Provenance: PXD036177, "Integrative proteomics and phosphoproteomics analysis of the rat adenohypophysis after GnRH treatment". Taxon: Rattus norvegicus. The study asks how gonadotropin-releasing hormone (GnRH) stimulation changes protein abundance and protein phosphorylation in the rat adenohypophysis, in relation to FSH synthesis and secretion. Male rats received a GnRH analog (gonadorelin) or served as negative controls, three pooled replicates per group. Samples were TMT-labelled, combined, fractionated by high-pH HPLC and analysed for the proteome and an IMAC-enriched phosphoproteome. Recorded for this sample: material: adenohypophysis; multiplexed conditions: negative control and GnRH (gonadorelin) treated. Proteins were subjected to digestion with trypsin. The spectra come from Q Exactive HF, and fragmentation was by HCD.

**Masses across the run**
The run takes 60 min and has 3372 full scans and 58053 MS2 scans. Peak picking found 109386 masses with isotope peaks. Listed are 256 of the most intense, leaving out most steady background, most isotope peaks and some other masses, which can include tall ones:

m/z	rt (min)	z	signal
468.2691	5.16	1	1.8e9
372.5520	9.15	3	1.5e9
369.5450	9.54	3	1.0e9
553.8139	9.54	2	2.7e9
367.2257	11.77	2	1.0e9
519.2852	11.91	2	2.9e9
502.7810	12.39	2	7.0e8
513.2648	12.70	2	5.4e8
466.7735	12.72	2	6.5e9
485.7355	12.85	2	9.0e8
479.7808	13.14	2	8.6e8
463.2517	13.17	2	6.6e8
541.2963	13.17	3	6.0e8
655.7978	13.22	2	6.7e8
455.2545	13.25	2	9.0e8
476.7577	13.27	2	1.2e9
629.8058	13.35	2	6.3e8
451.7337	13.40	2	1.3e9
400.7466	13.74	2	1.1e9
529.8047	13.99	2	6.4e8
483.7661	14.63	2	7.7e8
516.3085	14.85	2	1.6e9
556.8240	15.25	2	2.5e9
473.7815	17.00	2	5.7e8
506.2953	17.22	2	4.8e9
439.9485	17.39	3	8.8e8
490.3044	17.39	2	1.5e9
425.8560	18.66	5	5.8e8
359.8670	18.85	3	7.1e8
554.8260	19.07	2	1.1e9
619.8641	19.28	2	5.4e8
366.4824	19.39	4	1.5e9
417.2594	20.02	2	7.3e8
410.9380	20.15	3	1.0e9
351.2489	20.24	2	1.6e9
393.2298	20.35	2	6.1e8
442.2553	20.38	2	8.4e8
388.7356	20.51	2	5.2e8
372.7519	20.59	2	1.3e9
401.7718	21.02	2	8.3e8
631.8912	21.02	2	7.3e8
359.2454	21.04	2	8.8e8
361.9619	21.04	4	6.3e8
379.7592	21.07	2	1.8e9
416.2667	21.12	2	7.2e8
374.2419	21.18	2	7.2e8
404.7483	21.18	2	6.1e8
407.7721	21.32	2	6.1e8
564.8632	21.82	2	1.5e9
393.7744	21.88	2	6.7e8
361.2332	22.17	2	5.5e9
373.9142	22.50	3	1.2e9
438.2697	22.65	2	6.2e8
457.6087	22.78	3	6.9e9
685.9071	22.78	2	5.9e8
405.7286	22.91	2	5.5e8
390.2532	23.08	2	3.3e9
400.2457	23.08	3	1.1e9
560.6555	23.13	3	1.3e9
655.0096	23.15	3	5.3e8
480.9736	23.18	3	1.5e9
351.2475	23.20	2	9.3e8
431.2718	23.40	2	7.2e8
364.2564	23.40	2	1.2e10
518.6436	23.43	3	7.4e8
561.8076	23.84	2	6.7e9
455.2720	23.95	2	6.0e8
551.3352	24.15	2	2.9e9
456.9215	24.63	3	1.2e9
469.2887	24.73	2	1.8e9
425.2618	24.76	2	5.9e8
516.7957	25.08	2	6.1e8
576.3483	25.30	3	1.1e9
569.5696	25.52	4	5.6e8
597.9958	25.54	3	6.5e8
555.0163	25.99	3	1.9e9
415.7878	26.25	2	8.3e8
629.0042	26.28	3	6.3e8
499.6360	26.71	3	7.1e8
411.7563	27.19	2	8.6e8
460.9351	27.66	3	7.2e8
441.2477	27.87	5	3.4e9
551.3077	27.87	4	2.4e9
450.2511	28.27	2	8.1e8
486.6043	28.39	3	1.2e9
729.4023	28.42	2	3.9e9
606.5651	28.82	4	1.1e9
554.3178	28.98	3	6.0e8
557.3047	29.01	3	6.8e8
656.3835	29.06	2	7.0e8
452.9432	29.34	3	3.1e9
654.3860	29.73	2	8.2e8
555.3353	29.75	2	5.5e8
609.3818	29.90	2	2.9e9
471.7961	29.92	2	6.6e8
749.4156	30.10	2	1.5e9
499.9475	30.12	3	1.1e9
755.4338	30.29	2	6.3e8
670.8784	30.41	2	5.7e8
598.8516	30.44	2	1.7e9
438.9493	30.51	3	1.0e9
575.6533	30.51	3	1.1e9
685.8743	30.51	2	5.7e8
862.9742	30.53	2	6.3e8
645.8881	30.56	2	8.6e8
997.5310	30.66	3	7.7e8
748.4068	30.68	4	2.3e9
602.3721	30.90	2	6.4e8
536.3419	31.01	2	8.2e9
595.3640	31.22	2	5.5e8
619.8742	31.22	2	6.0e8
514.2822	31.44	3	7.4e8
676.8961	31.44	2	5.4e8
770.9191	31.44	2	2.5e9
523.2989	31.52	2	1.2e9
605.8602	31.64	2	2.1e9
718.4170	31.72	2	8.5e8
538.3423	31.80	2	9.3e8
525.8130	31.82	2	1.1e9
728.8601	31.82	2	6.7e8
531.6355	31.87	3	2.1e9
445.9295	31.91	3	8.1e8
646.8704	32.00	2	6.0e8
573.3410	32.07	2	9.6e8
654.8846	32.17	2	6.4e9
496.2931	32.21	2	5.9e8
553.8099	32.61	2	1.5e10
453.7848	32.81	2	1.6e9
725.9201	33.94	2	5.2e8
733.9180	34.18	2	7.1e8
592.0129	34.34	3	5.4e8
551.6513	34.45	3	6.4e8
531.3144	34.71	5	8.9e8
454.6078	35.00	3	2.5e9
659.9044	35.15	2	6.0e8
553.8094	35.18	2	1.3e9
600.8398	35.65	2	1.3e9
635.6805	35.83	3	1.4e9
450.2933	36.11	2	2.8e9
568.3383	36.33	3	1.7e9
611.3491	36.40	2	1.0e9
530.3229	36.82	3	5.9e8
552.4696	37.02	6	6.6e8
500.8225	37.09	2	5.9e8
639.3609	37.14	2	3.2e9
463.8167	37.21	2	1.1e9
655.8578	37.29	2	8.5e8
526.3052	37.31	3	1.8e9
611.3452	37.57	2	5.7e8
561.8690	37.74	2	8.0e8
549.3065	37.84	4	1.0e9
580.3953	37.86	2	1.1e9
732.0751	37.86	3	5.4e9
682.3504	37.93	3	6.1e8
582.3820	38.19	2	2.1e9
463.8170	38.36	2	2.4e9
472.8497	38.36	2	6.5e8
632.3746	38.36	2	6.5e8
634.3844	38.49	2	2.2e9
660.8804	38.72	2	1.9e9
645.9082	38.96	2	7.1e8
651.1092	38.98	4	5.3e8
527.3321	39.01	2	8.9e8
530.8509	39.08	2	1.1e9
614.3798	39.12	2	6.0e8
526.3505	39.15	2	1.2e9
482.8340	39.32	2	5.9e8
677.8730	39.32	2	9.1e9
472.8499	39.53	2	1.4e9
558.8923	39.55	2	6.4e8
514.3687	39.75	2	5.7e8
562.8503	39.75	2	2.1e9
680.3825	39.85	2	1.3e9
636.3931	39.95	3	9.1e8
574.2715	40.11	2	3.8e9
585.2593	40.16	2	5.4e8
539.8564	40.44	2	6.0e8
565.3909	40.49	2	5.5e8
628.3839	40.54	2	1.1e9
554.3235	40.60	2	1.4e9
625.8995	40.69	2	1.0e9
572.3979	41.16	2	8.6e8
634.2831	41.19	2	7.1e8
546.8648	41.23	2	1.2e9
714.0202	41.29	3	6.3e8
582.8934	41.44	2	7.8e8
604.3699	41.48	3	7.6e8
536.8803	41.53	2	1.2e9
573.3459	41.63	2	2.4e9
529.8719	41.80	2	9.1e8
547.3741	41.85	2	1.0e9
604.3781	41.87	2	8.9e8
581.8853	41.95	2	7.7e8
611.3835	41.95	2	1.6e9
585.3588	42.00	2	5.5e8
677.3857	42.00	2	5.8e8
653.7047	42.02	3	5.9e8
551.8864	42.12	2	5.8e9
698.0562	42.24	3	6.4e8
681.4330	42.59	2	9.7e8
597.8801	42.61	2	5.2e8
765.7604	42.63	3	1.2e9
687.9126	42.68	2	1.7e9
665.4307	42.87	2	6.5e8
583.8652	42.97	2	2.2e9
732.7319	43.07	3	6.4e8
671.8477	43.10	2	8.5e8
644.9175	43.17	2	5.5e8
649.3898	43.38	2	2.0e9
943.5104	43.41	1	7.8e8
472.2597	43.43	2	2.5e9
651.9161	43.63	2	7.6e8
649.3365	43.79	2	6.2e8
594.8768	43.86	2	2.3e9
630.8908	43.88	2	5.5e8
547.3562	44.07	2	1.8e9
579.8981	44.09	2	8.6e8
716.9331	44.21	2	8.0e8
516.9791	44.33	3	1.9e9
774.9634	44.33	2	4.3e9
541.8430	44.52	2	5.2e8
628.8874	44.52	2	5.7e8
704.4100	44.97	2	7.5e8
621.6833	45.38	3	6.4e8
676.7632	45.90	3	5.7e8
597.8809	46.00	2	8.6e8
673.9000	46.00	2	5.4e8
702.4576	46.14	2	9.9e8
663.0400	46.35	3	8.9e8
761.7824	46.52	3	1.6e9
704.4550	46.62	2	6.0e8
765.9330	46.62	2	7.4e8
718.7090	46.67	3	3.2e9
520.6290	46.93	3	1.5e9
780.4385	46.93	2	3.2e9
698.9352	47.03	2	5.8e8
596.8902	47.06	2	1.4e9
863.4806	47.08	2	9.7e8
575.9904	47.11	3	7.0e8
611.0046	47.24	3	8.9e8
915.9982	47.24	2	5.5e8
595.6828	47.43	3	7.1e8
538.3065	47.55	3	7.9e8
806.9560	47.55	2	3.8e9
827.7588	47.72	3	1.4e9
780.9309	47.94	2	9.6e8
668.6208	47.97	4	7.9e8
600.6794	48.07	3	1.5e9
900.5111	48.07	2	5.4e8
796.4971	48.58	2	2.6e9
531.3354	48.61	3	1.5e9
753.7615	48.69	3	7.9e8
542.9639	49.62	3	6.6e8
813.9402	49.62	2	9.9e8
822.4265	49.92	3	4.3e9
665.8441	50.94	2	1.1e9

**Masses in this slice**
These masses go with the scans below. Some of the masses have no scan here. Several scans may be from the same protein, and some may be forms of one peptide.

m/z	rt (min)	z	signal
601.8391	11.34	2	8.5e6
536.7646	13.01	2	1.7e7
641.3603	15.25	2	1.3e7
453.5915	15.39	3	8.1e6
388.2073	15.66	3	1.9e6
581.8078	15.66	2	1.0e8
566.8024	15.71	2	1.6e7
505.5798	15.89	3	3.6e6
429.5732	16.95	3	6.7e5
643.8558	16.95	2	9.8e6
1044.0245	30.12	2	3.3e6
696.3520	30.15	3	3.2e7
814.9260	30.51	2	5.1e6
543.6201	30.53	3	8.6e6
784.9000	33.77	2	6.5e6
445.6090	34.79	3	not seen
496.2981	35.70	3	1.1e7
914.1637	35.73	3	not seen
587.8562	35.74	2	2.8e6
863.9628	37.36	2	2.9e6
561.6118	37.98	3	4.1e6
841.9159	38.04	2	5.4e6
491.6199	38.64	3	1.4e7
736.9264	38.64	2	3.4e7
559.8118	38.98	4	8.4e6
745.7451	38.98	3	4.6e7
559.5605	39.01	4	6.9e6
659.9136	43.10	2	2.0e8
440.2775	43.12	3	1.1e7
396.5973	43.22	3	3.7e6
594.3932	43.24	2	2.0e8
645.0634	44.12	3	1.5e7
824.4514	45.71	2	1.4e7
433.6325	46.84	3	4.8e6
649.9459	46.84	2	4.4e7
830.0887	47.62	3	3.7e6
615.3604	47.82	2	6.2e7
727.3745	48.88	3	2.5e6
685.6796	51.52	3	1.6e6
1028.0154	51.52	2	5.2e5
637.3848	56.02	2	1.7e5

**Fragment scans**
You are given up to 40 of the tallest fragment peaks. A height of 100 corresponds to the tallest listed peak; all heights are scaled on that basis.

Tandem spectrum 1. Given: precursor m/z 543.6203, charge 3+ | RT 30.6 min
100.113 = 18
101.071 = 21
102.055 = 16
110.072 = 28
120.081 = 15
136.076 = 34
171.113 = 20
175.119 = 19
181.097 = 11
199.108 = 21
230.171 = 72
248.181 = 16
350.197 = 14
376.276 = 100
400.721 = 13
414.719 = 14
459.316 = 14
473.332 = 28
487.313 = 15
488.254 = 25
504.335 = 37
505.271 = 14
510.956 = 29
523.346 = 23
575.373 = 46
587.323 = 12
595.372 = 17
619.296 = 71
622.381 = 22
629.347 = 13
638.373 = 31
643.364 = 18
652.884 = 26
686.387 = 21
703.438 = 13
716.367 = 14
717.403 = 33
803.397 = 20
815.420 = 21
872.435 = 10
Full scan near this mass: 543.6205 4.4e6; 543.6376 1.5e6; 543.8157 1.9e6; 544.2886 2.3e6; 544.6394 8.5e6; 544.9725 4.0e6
Hits: {"(+229.16)-EEMPVQYM(+15.99)K(+229.16)": 0.99}
Fragment matches: 101.071 [imm. Q] | 102.055 [imm. E] | 136.076 [imm. Y] | 230.171 [cleaved tag] | 376.276 [y1] | 459.316 [y2-CH4SO] | 488.254 [b2] | 619.296 [b3] | 622.381 [y3-CH4SO] | 815.420 [b5]

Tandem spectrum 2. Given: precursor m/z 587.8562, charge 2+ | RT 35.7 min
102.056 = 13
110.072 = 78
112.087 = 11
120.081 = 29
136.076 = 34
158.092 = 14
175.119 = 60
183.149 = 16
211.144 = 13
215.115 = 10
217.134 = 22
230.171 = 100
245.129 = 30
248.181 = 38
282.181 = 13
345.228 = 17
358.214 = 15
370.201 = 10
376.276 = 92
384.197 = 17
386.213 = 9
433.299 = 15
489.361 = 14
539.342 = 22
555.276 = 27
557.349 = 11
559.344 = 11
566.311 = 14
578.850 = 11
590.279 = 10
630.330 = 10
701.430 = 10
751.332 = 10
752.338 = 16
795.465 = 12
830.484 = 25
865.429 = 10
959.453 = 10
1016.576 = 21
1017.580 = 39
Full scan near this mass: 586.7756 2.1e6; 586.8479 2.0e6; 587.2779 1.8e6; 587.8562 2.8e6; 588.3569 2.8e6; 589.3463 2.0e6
Hits: {"(+229.16)-GLLSTEIGR": 0.90}
Fragment matches: 102.056 [imm. E] | 112.087 [imm. R-NH3] | 158.092 [y1-NH3] | 175.119 [y1] | 215.115 [y2-NH3] | 230.171 [cleaved tag] | 345.228 [y3] | 578.850 [p-H2O²⁺] | 701.430 [b5] | 830.484 [b6]

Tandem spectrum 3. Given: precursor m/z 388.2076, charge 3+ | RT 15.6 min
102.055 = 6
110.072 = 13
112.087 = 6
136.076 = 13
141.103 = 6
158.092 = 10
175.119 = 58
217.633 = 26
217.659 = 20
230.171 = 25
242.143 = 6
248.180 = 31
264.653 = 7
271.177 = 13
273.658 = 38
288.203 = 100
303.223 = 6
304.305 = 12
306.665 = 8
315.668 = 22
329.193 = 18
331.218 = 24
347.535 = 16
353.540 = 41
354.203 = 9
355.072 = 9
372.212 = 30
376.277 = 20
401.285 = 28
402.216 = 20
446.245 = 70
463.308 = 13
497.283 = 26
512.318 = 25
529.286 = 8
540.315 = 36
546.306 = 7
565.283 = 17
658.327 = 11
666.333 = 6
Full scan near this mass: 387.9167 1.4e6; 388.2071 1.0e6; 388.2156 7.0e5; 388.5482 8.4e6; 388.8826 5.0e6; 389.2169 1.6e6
Hits: {"(+229.16)-GDYTPAPGR": 0.98}
Fragment matches: 112.087 [imm. R-NH3] | 136.076 [imm. Y] | 158.092 [y1-NH3] | 175.119 [y1] | 230.171 [cleaved tag] | 329.193 [y3] | 402.216 [b2] | 497.283 [y5] | 565.283 [b3] | 666.333 [b4]

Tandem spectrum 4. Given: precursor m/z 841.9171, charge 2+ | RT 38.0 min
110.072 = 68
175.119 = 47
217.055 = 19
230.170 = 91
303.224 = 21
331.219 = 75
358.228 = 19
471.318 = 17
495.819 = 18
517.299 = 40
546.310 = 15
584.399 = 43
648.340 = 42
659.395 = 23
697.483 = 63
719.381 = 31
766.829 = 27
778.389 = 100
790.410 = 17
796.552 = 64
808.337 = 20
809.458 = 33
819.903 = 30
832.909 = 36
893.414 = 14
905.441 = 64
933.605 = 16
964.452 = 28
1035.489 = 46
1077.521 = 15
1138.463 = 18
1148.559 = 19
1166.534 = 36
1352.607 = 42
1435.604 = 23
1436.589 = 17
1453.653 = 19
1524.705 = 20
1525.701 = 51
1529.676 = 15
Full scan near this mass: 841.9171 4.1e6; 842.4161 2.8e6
Hits: {"(+229.16)-TWMAADTAAQMTR": 0.99}
Fragment matches: 175.119 [y1] | 230.170 [cleaved tag] | 303.224 [a1] | 331.219 [b1] | 517.299 [b2] | 648.340 [b3] | 719.381 [b4] | 778.389 [y7] | 790.410 [b5] | 832.909 [p-H2O²⁺] | 893.414 [y8] | 905.441 [b6] | 964.452 [y9] | 1035.489 [y10] | 1077.521 [b8] | 1148.559 [b9] | 1166.534 [y11] | 1352.607 [y12]

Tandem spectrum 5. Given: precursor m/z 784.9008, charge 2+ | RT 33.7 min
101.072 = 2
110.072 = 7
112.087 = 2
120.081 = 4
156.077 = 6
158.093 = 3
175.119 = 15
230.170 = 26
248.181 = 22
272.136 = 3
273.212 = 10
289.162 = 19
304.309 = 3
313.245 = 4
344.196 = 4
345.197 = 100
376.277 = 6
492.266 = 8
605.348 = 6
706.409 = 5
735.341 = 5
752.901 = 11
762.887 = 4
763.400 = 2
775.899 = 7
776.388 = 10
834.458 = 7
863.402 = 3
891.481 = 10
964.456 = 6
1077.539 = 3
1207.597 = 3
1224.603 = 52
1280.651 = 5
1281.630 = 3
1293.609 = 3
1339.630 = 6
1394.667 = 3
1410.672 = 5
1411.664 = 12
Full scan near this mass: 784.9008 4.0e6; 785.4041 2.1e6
Hits: {"(+229.16)-N(+0.98)FITQGPYENR": 0.99}
Fragment matches: 101.072 [imm. Q] | 112.087 [imm. R-NH3] | 120.081 [imm. F] | 158.093 [y1-NH3] | 175.119 [y1] | 230.170 [cleaved tag] | 272.136 [y2-NH3] | 289.162 [y2] | 345.197 [b1] | 492.266 [b2] | 605.348 [b3] | 735.341 [y6] | 775.899 [p-H2O²⁺] | 776.388 [p-NH3²⁺] | 834.458 [b5] | 863.402 [y7] | 891.481 [b6] | 964.456 [y8] | 1077.539 [y9] | 1224.603 [y10] | 1280.651 [b9] | 1394.667 [b10]

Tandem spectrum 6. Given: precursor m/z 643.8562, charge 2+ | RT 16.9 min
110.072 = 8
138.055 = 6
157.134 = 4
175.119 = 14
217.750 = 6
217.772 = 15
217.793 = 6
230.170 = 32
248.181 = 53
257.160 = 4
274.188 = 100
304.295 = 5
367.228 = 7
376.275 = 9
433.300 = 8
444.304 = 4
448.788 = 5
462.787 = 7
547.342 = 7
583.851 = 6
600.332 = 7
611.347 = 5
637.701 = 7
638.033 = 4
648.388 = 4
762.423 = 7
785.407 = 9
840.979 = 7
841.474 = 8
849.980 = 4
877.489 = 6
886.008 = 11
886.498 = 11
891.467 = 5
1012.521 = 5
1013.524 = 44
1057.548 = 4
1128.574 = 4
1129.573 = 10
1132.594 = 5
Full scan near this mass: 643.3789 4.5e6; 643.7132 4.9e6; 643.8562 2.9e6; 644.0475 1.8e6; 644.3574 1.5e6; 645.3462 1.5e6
Hits: {"(+229.16)-GAGGQGQLDVR": 0.90}
Fragment matches: 175.119 [y1] | 230.170 [cleaved tag] | 257.160 [y2-NH3] | 274.188 [y2] | 600.332 [b5] | 785.407 [b7] | 1013.524 [b9]

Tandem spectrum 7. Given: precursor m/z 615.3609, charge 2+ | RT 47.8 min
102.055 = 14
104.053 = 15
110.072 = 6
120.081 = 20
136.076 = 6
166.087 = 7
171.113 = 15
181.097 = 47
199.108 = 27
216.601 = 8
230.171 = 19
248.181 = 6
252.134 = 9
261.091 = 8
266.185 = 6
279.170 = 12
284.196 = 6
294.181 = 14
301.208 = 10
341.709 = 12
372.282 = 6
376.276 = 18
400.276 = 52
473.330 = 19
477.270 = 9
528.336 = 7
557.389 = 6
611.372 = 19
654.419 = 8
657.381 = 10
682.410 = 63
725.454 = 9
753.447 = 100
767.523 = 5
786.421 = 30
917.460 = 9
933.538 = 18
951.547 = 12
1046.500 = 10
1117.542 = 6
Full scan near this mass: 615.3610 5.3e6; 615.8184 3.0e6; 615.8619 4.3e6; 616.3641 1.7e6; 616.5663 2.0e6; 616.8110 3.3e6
Hits: {"(+229.16)-AVPGGAAPTIF": 0.99}
Fragment matches: 120.081 [imm. F] | 166.087 [y1] | 171.113 [internal-PT-CO] | 181.097 [internal-PT-H2O] | 199.108 [internal-PT] | 230.171 [cleaved tag] | 279.170 [y2] | 301.208 [b1] | 372.282 [a2] | 400.276 [b2] | 477.270 [y4] | 611.372 [b5] | 654.419 [a6] | 682.410 [b6] | 725.454 [a7] | 753.447 [b7] | 933.538 [b9-H2O] | 951.547 [b9]

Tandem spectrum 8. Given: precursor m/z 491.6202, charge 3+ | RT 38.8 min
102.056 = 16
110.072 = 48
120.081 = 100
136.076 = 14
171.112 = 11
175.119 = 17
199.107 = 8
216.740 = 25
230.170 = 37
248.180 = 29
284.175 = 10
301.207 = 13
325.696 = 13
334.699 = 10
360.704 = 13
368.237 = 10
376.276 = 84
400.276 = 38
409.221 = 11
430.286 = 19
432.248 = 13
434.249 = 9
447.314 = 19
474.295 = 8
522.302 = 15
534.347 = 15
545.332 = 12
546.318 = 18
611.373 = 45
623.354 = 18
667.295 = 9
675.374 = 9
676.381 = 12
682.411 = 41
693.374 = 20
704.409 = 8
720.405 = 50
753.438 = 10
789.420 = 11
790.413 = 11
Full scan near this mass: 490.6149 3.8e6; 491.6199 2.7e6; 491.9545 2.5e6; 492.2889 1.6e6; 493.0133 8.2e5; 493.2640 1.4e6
Against scan 7, this peptide measures about 243.13 Da heavier. Shared peaks include scan 7's b1, b2, b5, b6 and b7. Moved by the same mass: scan 7's y1 to 409.221 (y3 here), y2 to 522.302 (y4 here), y4 to 720.405 (y6 here).
Hits: {"(+229.16)-AVPGGAAPTIFSR": 0.99}
Fragment matches: 120.081 [imm. F] | 171.112 [internal-PT-CO] | 175.119 [y1] | 199.107 [internal-PT] | 230.170 [cleaved tag] | 301.207 [b1] | 360.704 [y6²⁺] | 400.276 [b2] | 409.221 [y3] | 522.302 [y4] | 611.373 [b5] | 623.354 [y5] | 682.411 [b6] | 720.405 [y6] | 753.438 [b7]

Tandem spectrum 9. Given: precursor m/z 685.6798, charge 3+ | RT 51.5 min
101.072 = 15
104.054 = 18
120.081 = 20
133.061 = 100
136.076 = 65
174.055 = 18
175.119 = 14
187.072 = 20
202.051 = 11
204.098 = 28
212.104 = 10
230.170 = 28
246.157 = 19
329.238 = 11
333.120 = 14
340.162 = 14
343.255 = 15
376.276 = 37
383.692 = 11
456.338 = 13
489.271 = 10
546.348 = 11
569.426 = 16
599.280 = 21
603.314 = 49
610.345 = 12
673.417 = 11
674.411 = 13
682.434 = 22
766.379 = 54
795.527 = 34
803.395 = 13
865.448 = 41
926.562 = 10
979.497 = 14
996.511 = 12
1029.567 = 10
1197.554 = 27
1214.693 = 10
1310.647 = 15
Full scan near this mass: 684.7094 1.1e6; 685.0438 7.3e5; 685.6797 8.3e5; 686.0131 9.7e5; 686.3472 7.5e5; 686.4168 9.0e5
Hits: {"(+229.16)-VC(+57.02)NYVNW(+31.99)IQQTIAAN": 0.90}
Fragment matches: 101.072 [imm. Q] | 133.061 [y1] | 136.076 [imm. Y] | 187.072 [y2-NH3] | 204.098 [y2] | 230.170 [cleaved tag] | 329.238 [b1] | 333.120 [internal-NW(+31.99)] | 489.271 [b2] | 603.314 [b3] | 766.379 [b4] | 865.448 [b5] | 979.497 [b6] | 1197.554 [b7] | 1310.647 [b8]

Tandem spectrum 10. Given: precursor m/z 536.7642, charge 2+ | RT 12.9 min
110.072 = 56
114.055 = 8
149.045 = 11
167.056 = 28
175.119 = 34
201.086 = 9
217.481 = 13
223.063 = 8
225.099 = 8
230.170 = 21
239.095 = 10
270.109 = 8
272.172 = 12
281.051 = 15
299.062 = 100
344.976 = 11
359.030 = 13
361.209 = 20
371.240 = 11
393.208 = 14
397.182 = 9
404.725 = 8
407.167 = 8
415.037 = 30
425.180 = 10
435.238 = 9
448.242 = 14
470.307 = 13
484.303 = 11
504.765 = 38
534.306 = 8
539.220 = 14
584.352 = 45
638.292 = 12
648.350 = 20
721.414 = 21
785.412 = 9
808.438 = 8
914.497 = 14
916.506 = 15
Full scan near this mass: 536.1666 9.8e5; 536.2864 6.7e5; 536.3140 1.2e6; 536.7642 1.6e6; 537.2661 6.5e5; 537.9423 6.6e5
Hits: {"(+42.01)-ASSHNVLM(+15.99)R": 0.99}
Fragment matches: 110.072 [imm. H] | 114.055 [b1] | 175.119 [y1] | 201.086 [b2] | 270.109 [b3-H2O] | 361.209 [y6-CH4SO²⁺] | 371.240 [y3-CH4SO] | 393.208 [y6²⁺] | 397.182 [a4] | 407.167 [b4-H2O] | 425.180 [b4] | 435.238 [y3] | 470.307 [y4-CH4SO] | 504.765 [p-CH4SO²⁺] | 534.306 [y4] | 539.220 [b5] | 584.352 [y5-CH4SO] | 638.292 [b6] | 648.350 [y5] | 721.414 [y6-CH4SO] | 785.412 [y6] | 808.438 [y7-CH4SO]

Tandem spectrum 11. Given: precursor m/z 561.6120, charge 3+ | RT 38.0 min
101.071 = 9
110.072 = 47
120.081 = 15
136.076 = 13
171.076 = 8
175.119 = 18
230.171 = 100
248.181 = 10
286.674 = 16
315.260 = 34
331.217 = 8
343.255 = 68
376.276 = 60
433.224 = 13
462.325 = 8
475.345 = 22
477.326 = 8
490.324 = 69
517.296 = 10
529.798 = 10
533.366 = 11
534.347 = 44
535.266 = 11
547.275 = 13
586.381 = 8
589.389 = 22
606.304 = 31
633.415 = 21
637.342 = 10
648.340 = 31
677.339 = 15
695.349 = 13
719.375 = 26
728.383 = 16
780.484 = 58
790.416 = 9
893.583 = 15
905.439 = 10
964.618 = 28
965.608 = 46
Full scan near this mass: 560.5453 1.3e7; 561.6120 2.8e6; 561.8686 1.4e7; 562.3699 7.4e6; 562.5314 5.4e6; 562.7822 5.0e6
The same neutral mass as scan 4, at another charge and at about the same time. The peaks in common include that scan's b1, b2, b3, b4, b5, b6 and y1.
Hits: {"(+229.16)-TWMAADTAAQMTR": 0.99}
Fragment matches: 101.071 [imm. Q] | 175.119 [y1] | 230.171 [cleaved tag] | 331.217 [b1] | 517.296 [b2] | 535.266 [y4] | 606.304 [y5] | 648.340 [b3] | 677.339 [y6] | 719.375 [b4] | 790.416 [b5] | 905.439 [b6]

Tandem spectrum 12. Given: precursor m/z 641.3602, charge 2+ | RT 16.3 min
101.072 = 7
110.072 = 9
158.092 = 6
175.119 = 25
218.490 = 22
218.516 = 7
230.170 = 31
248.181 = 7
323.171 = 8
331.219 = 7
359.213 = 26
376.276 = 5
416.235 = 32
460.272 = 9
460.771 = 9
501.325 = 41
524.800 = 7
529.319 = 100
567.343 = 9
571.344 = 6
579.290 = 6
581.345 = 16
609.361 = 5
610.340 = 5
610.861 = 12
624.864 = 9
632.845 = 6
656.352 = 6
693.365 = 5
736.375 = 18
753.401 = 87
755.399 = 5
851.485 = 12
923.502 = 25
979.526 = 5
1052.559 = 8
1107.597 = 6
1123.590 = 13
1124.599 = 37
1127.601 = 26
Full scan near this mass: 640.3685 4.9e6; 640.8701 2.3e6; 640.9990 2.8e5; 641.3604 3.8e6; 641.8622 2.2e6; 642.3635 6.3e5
Hits: {"(+229.16)-EGIPPQQQR": 0.99}
Fragment matches: 101.072 [imm. Q] | 158.092 [y1-NH3] | 175.119 [y1] | 230.170 [cleaved tag] | 323.171 [internal-PPQ] | 331.219 [a1] | 359.213 [b1] | 416.235 [b2] | 501.325 [a3] | 529.319 [b3] | 579.290 [internal-PPQQQ] | 632.845 [p-NH3²⁺] | 656.352 [y5] | 736.375 [y6-NH3] | 753.401 [y6] | 851.485 [b6] | 923.502 [y8] | 1107.597 [b8]

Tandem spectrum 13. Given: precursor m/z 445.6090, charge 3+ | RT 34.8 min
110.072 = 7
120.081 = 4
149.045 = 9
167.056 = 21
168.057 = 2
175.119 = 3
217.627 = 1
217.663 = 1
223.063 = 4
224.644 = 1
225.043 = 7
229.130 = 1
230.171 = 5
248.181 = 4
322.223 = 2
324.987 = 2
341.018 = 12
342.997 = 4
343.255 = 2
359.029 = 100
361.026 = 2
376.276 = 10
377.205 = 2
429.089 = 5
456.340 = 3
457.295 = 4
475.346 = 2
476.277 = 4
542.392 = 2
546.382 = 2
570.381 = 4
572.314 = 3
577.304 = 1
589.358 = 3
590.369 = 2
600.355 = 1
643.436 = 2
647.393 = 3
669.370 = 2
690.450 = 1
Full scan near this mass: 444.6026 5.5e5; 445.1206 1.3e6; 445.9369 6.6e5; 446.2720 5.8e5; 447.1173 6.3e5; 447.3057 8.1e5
Hits: {"(+229.16)-M(+15.99)VLVGDVK(+229.16)": 0.90}
Fragment matches: 230.171 [cleaved tag] | 376.276 [y1] | 377.205 [b1] | 475.346 [y2] | 476.277 [b2] | 589.358 [b3] | 590.369 [y3] | 647.393 [y4]

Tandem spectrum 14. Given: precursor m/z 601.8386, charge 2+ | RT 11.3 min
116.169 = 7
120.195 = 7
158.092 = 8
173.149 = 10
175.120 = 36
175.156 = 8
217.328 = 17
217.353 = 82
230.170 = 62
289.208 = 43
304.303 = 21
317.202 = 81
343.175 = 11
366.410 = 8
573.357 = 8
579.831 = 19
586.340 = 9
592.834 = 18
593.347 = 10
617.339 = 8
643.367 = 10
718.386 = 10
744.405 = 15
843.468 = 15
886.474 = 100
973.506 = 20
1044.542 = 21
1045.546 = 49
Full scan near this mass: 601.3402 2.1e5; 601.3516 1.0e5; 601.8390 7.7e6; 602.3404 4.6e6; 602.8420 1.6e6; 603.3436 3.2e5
Hits: {"(+229.16)-SPATGTVQGR": 0.99}
Fragment matches: 158.092 [y1-NH3] | 175.120 [y1] | 230.170 [cleaved tag] | 289.208 [a1] | 317.202 [b1] | 343.175 [y3-NH3] | 586.340 [b4] | 592.834 [p-H2O²⁺] | 617.339 [y6] | 643.367 [b5] | 718.386 [y7] | 744.405 [b6] | 843.468 [b7] | 886.474 [y9]

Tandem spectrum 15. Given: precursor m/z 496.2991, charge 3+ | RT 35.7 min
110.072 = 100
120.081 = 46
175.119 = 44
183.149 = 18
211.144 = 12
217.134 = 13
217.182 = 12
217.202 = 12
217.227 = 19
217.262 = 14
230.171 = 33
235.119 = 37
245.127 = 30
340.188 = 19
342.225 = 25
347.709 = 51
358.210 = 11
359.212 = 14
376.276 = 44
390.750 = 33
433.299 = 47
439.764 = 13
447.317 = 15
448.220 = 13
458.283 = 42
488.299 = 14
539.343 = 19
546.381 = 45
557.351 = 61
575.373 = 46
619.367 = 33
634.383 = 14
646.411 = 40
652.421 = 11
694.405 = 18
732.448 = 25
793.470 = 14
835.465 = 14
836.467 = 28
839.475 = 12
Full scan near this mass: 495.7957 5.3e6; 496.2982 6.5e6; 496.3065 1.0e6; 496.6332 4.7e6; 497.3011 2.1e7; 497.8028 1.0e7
Hits: {"(+229.16)-LDVHFAGAAK(+229.16)": 0.99}
Fragment matches: 110.072 [imm. H] | 120.081 [imm. F] | 230.171 [cleaved tag] | 347.709 [b4²⁺] | 376.276 [y1] | 447.317 [y2] | 458.283 [b2] | 539.343 [b3-H2O] | 557.351 [b3] | 575.373 [y4] | 646.411 [y5] | 694.405 [b4]

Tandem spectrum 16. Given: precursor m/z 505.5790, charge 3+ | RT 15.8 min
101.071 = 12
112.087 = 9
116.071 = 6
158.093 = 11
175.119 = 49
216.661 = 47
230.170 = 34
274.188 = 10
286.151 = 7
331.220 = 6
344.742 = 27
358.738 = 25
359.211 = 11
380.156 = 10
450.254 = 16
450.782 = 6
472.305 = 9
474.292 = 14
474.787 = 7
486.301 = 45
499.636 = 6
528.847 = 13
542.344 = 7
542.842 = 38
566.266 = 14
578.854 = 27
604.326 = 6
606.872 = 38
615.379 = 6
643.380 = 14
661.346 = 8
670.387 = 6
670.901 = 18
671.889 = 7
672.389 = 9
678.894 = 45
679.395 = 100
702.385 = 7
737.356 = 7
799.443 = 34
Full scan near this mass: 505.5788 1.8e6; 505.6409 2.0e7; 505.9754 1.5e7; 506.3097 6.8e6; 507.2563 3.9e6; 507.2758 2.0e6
Hits: unknown

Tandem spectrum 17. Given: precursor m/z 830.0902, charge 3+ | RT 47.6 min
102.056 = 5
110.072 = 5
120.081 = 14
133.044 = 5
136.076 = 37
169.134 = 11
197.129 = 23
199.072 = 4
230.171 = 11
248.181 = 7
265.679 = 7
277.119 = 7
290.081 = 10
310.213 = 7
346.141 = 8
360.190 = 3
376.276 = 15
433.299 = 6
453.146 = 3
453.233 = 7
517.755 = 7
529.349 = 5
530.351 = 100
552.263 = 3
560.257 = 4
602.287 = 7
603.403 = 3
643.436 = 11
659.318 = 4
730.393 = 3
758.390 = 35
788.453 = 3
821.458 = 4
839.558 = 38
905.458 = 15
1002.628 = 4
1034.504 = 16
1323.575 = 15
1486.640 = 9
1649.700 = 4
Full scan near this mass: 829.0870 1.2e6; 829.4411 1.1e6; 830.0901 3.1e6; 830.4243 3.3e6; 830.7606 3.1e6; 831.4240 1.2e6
Hits: {"(+229.16)-EAGDGVFEC(+57.02)EYYPVIPGK(+229.16)": 0.99}
Fragment matches: 102.056 [imm. E] | 120.081 [imm. F] | 133.044 [imm. C(cam)] | 136.076 [imm. Y] | 169.134 [internal-PV-CO] | 197.129 [internal-PV] | 230.171 [cleaved tag] | 265.679 [y3²⁺] | 277.119 [internal-FE] | 290.081 [internal-EC(+57.02)] | 310.213 [internal-PVI] | 360.190 [internal-YPV] | 376.276 [y1] | 433.299 [y2] | 453.146 [internal-C(+57.02)EY] | 530.351 [y3] | 643.436 [y4] | 659.318 [b5] | 730.393 [a6] | 758.390 [b6] | 839.558 [y6] | 905.458 [b7] | 1002.628 [y7] | 1034.504 [b8] | 1323.575 [b10] | 1486.640 [b11] | 1649.700 [b12]

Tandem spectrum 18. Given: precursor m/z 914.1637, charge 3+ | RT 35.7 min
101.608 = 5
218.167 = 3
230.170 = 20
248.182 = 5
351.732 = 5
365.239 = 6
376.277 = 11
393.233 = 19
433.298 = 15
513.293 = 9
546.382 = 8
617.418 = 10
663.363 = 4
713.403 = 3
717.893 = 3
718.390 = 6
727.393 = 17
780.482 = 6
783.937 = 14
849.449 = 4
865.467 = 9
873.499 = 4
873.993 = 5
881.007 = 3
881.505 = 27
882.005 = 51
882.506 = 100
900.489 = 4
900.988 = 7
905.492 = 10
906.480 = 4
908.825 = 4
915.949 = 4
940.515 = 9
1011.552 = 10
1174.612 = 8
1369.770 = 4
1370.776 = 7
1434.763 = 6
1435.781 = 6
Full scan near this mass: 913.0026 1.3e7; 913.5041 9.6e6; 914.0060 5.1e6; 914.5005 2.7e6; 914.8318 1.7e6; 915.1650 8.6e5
Hits: {"(+229.16)-K(+229.16)DHADVSNQLYAC(+57.02)YAIGK(+229.16)": 0.99}
Fragment matches: 230.170 [cleaved tag] | 351.732 [b2²⁺] | 376.277 [y1] | 433.298 [y2] | 513.293 [b5²⁺] | 546.382 [y3] | 617.418 [y4] | 663.363 [b8²⁺] | 718.390 [b9-H2O²⁺] | 727.393 [b9²⁺] | 780.482 [y5] | 783.937 [b10²⁺] | 849.449 [y13-H2O²⁺] | 865.467 [b11²⁺] | 900.988 [b12²⁺] | 940.515 [y6] | 1011.552 [y7] | 1174.612 [y8] | 1435.781 [b9-H2O]

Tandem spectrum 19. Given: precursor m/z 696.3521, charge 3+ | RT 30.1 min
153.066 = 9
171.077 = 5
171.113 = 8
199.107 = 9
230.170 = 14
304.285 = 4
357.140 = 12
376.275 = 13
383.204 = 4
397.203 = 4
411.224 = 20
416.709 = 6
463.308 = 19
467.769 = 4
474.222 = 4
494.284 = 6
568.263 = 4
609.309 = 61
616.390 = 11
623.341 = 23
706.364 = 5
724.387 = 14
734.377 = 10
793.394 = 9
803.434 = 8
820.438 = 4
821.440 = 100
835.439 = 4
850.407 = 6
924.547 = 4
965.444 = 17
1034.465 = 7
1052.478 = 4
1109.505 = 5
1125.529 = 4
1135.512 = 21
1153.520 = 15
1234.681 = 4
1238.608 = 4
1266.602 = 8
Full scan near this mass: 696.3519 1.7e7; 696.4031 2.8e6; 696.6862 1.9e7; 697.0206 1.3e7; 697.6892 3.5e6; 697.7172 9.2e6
Hits: {"(+229.16)-TYDPSGDSTLPTC(+57.02)SK(+229.16)": 0.99}
Fragment matches: 171.113 [internal-PT-CO] | 199.107 [internal-PT] | 230.170 [cleaved tag] | 357.140 [internal-DPSG] | 376.275 [y1] | 411.224 [y5²⁺] | 463.308 [y2] | 467.769 [y6²⁺] | 494.284 [b2] | 609.309 [b3] | 623.341 [y3] | 706.364 [b4] | 724.387 [y4] | 793.394 [b5] | 803.434 [y5-H2O] | 821.440 [y5] | 850.407 [b6] | 965.444 [b7] | 1034.465 [b8-H2O] | 1052.478 [b8] | 1125.529 [a9] | 1135.512 [b9-H2O] | 1153.520 [b9] | 1238.608 [a10] | 1266.602 [b10]

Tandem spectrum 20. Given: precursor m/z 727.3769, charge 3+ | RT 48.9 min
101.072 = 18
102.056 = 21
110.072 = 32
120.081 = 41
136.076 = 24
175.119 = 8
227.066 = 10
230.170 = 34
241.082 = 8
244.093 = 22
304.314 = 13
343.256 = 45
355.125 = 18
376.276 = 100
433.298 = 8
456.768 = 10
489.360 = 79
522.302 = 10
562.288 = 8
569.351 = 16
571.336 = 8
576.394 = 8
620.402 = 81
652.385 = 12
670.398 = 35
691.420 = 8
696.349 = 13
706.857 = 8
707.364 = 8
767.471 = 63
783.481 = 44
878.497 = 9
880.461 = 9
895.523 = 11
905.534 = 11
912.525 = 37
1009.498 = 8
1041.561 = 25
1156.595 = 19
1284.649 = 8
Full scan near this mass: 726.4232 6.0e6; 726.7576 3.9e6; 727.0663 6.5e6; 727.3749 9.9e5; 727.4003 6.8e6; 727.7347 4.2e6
Hits: {"(+229.16)-SNMIFSYVEAIGTPEHR": 0.35}
Fragment matches: 102.056 [imm. E] | 110.072 [imm. H] | 120.081 [imm. F] | 136.076 [imm. Y] | 175.119 [y1] | 230.170 [cleaved tag] | 562.288 [b3] | 696.349 [y6] | 880.461 [y8] | 1009.498 [y9]
Probable second peptide in the scan: (+229.16)-IPETLEEDQQFMLK(+229.16) (3+), giving 376.276 [y1] | 489.360 [y2] | 569.351 [b3] | 620.402 [y3] | 670.398 [b4] | 767.471 [y4] | 783.481 [b5] | 912.525 [b6] | 1156.595 [b8] | 1284.649 [b9]

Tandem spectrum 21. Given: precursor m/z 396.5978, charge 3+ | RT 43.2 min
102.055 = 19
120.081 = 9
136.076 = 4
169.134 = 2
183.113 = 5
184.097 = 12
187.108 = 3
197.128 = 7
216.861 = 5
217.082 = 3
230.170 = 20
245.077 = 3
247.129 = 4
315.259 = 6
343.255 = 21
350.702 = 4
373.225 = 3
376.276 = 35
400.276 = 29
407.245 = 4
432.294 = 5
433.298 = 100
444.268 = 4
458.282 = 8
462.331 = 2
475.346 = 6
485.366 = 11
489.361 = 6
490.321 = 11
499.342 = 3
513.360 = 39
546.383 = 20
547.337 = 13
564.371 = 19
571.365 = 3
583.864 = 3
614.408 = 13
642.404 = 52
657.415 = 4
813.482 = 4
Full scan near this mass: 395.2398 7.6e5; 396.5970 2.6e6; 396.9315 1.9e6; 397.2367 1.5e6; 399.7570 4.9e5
Hits: {"(+229.16)-LGLELGK(+229.16)": 0.85, "(+229.16)-LGIEIGK(+229.16)": 0.10}
The I/L forms fit the peaks equally well.
Fragment matches (first sequence): 102.055 [imm. E] | 230.170 [cleaved tag] | 315.259 [a1] | 343.255 [b1] | 376.276 [y1] | 400.276 [b2] | 433.298 [y2] | 485.366 [a3] | 513.360 [b3] | 546.383 [y3] | 614.408 [a4] | 642.404 [b4] | 657.415 [y4-H2O]

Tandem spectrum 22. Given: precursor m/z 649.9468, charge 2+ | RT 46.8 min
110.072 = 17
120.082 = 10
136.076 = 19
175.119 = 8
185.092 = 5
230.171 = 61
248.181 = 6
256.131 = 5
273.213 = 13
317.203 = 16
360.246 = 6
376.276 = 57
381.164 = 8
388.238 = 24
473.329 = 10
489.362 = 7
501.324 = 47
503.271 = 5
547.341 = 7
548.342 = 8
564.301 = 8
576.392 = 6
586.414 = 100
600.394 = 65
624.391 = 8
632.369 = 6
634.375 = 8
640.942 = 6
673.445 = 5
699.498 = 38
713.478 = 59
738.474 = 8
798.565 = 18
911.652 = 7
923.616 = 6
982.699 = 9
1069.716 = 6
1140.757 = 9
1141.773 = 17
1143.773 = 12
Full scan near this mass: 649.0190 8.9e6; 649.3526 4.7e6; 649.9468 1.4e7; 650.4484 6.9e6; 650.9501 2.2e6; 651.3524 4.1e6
Hits: {"(+229.16)-SALVLPIK(+229.16)": 0.99}
Fragment matches: 230.171 [cleaved tag] | 317.203 [b1] | 360.246 [a2] | 376.276 [y1] | 388.238 [b2] | 473.329 [a3] | 489.362 [y2] | 501.324 [b3] | 586.414 [y3] | 600.394 [b4] | 640.942 [p-H2O²⁺] | 699.498 [y4] | 713.478 [b5] | 798.565 [y5] | 911.652 [y6] | 923.616 [b7]

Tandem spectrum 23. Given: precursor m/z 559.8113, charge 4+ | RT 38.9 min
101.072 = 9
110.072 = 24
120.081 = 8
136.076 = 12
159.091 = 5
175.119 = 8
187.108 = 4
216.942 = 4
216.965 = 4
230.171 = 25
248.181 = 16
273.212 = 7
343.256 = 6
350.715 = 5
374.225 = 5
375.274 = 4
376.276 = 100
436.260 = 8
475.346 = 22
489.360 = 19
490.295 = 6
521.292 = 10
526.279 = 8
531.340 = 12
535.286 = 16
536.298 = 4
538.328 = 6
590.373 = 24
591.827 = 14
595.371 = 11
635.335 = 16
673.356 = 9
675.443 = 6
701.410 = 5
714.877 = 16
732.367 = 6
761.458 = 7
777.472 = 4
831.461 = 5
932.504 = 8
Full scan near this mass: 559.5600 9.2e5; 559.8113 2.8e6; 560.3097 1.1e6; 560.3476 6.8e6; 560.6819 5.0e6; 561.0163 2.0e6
Hits: {"(+229.16)-GSFNPVTHIYTAQDVK(+229.16) via the M+1 peak": 0.99}
Fragment matches: 101.072 [imm. Q] | 110.072 [imm. H] | 120.081 [imm. F] | 136.076 [imm. Y] | 230.171 [cleaved tag] | 350.715 [y4-H2O²⁺] | 374.225 [b2] | 376.276 [y1] | 475.346 [y2] | 521.292 [b3] | 526.279 [b8-H2O²⁺] | 535.286 [b8²⁺] | 590.373 [y3] | 591.827 [b9²⁺] | 635.335 [b4] | 673.356 [b10²⁺] | 701.410 [y4-NH3] | 714.877 [b11-H2O²⁺] | 831.461 [b6] | 932.504 [b7]

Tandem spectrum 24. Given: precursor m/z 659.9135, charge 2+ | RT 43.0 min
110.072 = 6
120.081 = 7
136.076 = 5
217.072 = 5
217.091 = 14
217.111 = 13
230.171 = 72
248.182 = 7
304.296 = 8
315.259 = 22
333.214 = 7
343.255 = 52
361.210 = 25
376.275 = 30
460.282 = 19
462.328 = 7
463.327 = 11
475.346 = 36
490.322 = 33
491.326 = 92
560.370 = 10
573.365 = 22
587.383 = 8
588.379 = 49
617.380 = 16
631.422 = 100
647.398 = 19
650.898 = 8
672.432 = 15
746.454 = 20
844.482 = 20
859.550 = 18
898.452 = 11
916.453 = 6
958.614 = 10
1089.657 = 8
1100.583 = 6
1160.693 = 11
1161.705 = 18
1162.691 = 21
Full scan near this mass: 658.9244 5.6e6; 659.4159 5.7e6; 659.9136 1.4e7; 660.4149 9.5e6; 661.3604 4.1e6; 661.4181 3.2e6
Against scan 13, this peptide measures about 15.99 Da lighter. Shared peaks include that scan's y1, y2 and y4. Moved by the same mass: scan 13's b1 to 361.210, b2 to 460.282, b3 to 573.365.
Hits: {"(+229.16)-MVLVGDVK(+229.16)": 0.99}
Fragment matches: 230.171 [cleaved tag] | 333.214 [a1] | 361.210 [b1] | 376.275 [y1] | 460.282 [b2] | 475.346 [y2] | 573.365 [b3] | 647.398 [y4] | 650.898 [p-H2O²⁺] | 672.432 [b4] | 746.454 [y5] | 844.482 [b6] | 859.550 [y6] | 958.614 [y7]

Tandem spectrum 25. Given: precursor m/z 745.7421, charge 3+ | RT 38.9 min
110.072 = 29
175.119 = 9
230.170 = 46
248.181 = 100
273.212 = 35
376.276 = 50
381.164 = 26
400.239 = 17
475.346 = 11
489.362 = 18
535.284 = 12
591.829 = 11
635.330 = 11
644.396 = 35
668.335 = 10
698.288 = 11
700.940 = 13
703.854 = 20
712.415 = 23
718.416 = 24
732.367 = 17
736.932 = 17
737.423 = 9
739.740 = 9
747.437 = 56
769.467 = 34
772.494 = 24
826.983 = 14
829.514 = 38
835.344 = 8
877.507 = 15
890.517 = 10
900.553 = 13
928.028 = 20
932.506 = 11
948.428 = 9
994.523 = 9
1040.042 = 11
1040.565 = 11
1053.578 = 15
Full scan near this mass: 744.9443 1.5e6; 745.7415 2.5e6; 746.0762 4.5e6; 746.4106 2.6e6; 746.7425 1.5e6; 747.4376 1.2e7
Hits: {"(+229.16)-GSFNPVTHIYTAQDVK(+229.16)": 0.99}
Fragment matches: 110.072 [imm. H] | 230.170 [cleaved tag] | 376.276 [y1] | 475.346 [y2] | 535.284 [b8²⁺] | 591.829 [b9²⁺] | 635.330 [b4] | 739.740 [p-H2O³⁺] | 890.517 [y6] | 932.506 [b7] | 1053.578 [y7]

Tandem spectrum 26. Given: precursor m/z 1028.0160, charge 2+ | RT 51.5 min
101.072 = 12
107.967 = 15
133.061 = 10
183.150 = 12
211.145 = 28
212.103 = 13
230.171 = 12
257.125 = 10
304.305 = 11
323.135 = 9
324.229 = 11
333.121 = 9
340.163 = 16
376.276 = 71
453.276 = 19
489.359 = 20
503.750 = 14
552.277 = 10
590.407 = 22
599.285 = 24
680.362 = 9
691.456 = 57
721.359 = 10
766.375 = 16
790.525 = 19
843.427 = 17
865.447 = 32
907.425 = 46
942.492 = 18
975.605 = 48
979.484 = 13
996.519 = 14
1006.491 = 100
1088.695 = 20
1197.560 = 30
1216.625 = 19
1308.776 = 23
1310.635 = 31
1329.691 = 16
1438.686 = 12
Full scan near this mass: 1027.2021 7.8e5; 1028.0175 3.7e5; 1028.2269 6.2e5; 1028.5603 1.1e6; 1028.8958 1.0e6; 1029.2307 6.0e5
Same neutral mass as scan 9, in a different charge state and at about the same time. The peaks in common include scan 9's b4, b5, b6, b7, b8 and y1.
Hits: {"(+229.16)-VC(+57.02)NYVNW(+31.99)IQQTIAAN": 0.90}
Fragment matches: 101.072 [imm. Q] | 133.061 [y1] | 230.171 [cleaved tag] | 257.125 [y3-H2O] | 766.375 [b4] | 865.447 [b5] | 979.484 [b6] | 1197.560 [b7] | 1310.635 [b8] | 1438.686 [b9]

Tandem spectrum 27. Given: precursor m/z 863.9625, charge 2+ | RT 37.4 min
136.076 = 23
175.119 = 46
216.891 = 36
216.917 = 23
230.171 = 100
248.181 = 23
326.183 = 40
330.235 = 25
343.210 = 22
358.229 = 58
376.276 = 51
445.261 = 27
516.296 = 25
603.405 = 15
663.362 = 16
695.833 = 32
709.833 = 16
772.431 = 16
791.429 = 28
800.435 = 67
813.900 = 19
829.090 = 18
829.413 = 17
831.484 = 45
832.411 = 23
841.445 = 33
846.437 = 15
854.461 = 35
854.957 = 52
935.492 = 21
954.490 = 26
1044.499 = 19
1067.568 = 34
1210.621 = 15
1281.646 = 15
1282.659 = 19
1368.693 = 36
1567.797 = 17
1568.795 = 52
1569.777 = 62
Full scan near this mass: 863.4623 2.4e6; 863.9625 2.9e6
Hits: {"(+229.16)-QSAFQYLQSTPAR via the M+1 peak": 0.99}
Fragment matches: 136.076 [imm. Y] | 175.119 [y1] | 230.171 [cleaved tag] | 326.183 [y3-NH3] | 330.235 [a1] | 343.210 [y3] | 358.229 [b1] | 445.261 [b2] | 516.296 [b3] | 663.362 [b4] | 772.431 [y7] | 791.429 [b5] | 854.461 [p-H2O²⁺] | 854.957 [p-NH3²⁺] | 935.492 [y8] | 954.490 [b6] | 1067.568 [b7] | 1210.621 [y10] | 1281.646 [y11] | 1282.659 [b9] | 1368.693 [y12]

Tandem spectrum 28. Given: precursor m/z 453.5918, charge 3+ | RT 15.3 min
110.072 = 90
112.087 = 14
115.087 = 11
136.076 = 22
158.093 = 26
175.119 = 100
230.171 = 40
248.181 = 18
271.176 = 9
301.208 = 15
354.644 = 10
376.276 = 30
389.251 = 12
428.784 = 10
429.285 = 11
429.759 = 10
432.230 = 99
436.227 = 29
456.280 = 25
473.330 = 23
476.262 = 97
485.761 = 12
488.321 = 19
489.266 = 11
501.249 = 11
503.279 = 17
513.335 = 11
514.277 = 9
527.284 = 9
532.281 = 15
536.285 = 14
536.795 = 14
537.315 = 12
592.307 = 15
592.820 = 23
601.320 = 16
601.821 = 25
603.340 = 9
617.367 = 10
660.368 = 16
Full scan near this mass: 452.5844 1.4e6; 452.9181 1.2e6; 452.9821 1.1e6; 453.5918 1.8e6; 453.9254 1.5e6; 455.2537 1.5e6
Hits: {"(+229.16)-SRPEGDVTLR": 0.99}
Fragment matches: 112.087 [imm. R-NH3] | 158.093 [y1-NH3] | 175.119 [y1] | 230.171 [cleaved tag] | 271.176 [y2-NH3] | 389.251 [y3] | 436.227 [b6²⁺] | 456.280 [b2-NH3] | 485.761 [b7²⁺] | 488.321 [y4] | 527.284 [b8-H2O²⁺] | 536.285 [b8²⁺] | 603.340 [y5] | 660.368 [y6]

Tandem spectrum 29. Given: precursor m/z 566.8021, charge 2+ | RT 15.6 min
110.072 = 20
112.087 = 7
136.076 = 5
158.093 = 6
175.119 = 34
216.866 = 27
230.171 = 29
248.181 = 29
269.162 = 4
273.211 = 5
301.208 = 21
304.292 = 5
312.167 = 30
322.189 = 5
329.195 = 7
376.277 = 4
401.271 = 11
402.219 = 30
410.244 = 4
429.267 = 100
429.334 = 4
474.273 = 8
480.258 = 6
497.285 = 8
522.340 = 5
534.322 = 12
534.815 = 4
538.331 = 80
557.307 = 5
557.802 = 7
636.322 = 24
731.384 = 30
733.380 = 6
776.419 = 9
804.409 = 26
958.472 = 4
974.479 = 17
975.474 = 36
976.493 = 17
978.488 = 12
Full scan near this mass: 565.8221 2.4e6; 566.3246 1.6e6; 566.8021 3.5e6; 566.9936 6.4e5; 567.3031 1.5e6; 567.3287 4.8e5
Hits: {"(+229.16)-GDYAPAPGR": 0.98}
Fragment matches: 112.087 [imm. R-NH3] | 136.076 [imm. Y] | 158.093 [y1-NH3] | 175.119 [y1] | 230.171 [cleaved tag] | 312.167 [y3-NH3] | 329.195 [y3] | 402.219 [b2] | 480.258 [y5-NH3] | 497.285 [y5] | 557.802 [p-H2O²⁺] | 636.322 [b4] | 731.384 [y7] | 733.380 [b5] | 776.419 [a6] | 804.409 [b6] | 958.472 [b8]

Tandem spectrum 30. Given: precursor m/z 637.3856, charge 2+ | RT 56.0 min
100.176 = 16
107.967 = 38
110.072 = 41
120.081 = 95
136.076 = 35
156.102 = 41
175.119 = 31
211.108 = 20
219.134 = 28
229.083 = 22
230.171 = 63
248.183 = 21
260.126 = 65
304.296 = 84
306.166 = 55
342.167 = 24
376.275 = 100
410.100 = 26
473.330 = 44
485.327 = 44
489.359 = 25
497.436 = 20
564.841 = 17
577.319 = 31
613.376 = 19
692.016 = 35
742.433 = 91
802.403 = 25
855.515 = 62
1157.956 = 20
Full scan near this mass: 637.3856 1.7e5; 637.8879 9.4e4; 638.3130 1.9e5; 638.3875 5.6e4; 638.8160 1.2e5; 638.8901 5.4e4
Hits: not identified

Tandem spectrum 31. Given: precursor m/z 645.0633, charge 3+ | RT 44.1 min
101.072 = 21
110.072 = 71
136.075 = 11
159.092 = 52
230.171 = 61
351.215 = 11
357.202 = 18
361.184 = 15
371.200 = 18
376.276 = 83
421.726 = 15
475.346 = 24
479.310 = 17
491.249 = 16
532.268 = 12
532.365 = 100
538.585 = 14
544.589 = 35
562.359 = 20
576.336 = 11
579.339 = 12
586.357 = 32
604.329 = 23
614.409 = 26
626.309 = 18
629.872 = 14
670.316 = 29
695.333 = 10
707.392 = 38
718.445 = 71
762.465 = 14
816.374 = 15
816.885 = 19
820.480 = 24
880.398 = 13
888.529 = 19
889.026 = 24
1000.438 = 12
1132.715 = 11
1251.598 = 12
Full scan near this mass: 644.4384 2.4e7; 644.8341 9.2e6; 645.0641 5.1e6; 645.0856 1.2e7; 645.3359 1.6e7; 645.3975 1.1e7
Hits: {"(+229.16)-K(+229.16)LQEVDSLWK(+229.16)": 0.99}
Fragment matches: 101.072 [imm. Q] | 159.092 [imm. W] | 230.171 [cleaved tag] | 376.276 [y1] | 479.310 [b4²⁺] | 562.359 [y2] | 586.357 [b6²⁺] | 629.872 [b7²⁺] | 762.465 [y4]
Probable second peptide in the scan: (+229.16)-TC(+57.02)IHTFFDHQDQVWGVK(+229.16) (4+), giving 475.346 [y2] | 491.249 [b2] | 532.365 [y3] | 604.329 [b3] | 718.445 [y4] | 1251.598 [b8]

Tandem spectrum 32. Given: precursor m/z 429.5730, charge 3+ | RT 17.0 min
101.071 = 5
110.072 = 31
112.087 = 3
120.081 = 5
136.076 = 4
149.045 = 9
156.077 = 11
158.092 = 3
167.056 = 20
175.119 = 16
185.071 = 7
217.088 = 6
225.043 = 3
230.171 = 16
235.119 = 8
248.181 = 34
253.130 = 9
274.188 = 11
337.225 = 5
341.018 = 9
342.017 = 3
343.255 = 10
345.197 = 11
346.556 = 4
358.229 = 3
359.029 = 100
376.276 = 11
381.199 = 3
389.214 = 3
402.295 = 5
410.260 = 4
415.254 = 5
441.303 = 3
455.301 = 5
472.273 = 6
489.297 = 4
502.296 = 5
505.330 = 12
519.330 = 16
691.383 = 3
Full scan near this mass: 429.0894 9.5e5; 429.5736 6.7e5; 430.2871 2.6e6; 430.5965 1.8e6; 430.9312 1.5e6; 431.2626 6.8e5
Hits: {"(+229.16)-GAGGQGQLDVR": 0.90}
Fragment matches: 101.071 [imm. Q] | 112.087 [imm. R-NH3] | 158.092 [y1-NH3] | 175.119 [y1] | 230.171 [cleaved tag] | 274.188 [y2] | 358.229 [b2] | 389.214 [y3] | 415.254 [b3] | 472.273 [b4] | 502.296 [y4]

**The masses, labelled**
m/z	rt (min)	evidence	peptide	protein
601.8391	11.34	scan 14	(+229.16)-SPATGTVQGR	Cilp
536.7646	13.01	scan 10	(+42.01)-ASSHNVLM(+15.99)R	Bpnt1
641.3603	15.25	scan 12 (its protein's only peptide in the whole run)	(+229.16)-EGIPPQQQR	Nedd8 (rests on one peptide)
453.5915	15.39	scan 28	(+229.16)-SRPEGDVTLR	Rat MHC class I cell surface antigen mRNA (Q31265)
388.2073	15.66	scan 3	(+229.16)-GDYTPAPGR	Rat MHC class I cell surface antigen mRNA (Q31265)
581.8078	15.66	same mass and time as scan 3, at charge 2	(+229.16)-GDYTPAPGR	Rat MHC class I cell surface antigen mRNA (Q31265)
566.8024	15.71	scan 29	(+229.16)-GDYAPAPGR	a variant or close relative of Rat MHC class I cell surface antigen mRNA (Q31265)
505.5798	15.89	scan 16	unknown	-
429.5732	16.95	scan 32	(+229.16)-GAGGQGQLDVR	Flnc
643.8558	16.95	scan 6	(+229.16)-GAGGQGQLDVR	Flnc
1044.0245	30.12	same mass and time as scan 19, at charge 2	(+229.16)-TYDPSGDSTLPTC(+57.02)SK(+229.16)	Nop58
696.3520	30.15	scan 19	(+229.16)-TYDPSGDSTLPTC(+57.02)SK(+229.16)	Nop58
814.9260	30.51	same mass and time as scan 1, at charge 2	(+229.16)-EEMPVQYM(+15.99)K(+229.16)	Hexa
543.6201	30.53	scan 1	(+229.16)-EEMPVQYM(+15.99)K(+229.16)	Hexa
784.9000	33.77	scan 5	(+229.16)-N(+0.98)FITQGPYENR	Atp6v1b2
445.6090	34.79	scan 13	(+229.16)-M(+15.99)VLVGDVK(+229.16)	Prps1 (or a close relative)
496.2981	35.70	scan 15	(+229.16)-LDVHFAGAAK(+229.16)	Flnc
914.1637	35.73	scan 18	(+229.16)-K(+229.16)DHADVSNQLYAC(+57.02)YAIGK(+229.16)	Atp6v1b2
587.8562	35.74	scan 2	(+229.16)-GLLSTEIGR	Bicd2
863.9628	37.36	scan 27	(+229.16)-QSAFQYLQSTPAR via the M+1 peak	Cilp
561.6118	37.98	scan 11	(+229.16)-TWMAADTAAQMTR	a variant or close relative of Rat MHC class I cell surface antigen mRNA (Q31265)
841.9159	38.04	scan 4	(+229.16)-TWMAADTAAQMTR	a variant or close relative of Rat MHC class I cell surface antigen mRNA (Q31265)
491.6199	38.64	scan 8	(+229.16)-AVPGGAAPTIFSR	Hint2
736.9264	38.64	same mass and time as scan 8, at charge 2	(+229.16)-AVPGGAAPTIFSR	Hint2
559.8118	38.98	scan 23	(+229.16)-GSFNPVTHIYTAQDVK(+229.16) via the M+1 peak	Hexa
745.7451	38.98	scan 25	(+229.16)-GSFNPVTHIYTAQDVK(+229.16)	Hexa
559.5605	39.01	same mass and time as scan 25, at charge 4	(+229.16)-GSFNPVTHIYTAQDVK(+229.16)	Hexa
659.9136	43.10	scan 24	(+229.16)-MVLVGDVK(+229.16)	Prps1 (or a close relative)
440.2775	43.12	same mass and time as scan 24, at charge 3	(+229.16)-MVLVGDVK(+229.16)	Prps1 (or a close relative)
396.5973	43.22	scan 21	(+229.16)-LGLELGK(+229.16)	Prps1 (or a close relative)
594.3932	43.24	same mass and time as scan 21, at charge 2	(+229.16)-LGLELGK(+229.16)	Prps1 (or a close relative)
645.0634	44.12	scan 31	(+229.16)-K(+229.16)LQEVDSLWK(+229.16)	Nop58
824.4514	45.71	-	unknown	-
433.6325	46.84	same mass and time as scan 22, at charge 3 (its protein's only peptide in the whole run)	(+229.16)-SALVLPIK(+229.16)	Tmem130 (rests on one peptide)
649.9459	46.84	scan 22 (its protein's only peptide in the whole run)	(+229.16)-SALVLPIK(+229.16)	Tmem130 (rests on one peptide)
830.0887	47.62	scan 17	(+229.16)-EAGDGVFEC(+57.02)EYYPVIPGK(+229.16)	Flnc
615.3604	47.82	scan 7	(+229.16)-AVPGGAAPTIF	Hint2
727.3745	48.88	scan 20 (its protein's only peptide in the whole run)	(+229.16)-SNMIFSYVEAIGTPEHR (only a guess)	Txndc16, if the peptide is right (rests on one peptide)
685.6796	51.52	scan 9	(+229.16)-VC(+57.02)NYVNW(+31.99)IQQTIAAN	Trypsin (P00761) of Sus scrofa, a contaminant
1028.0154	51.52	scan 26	(+229.16)-VC(+57.02)NYVNW(+31.99)IQQTIAAN	Trypsin (P00761) of Sus scrofa, a contaminant
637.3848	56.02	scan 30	unknown	-

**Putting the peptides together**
- Scans 1, 23 and 25: 2 peptides of Beta-hexosaminidase subunit alpha (Hexa, Q641X3). These scans cover residues 225-240 and 393-401 of its 528 residues.
- Scans 3, 4, 11, 28 and 29: 4 peptides of Rat MHC class I cell surface antigen mRNA (Q31265) or of its close relatives.
- Scans 5 and 18: 2 peptides of V-type proton ATPase subunit B, brain isoform (Atp6v1b2, P62815). These scans cover residues 413-430 and 461-471 of its 511 residues.
- Scans 6, 15, 17 and 32: 3 peptides of Filamin-C (Flnc, D3ZHA0). These scans cover residues 528-545, 903-912 and 993-1003 of its 2726 residues.
- Scans 7 and 8: 2 peptides of Histidine triad nucleotide binding protein 2 (Hint2, D4AB01). These scans cover residues 72-84 of its 189 residues.
- Scans 13, 21 and 24: 2 peptides of Ribose-phosphate pyrophosphokinase 1 (Prps1, P60892). These scans cover residues 23-29 and 205-212 of its 318 residues. Each could also come from a close relative.
- Scans 14 and 27: 2 peptides of Cartilage intermediate layer protein (Cilp, A0ABK0LIQ2). These scans cover residues 1127-1149 of its 1184 residues.
- Scans 19 and 31: 2 peptides of Nucleolar protein 58 (Nop58, Q9QZ86). These scans cover residues 21-30 and 427-441 of its 534 residues.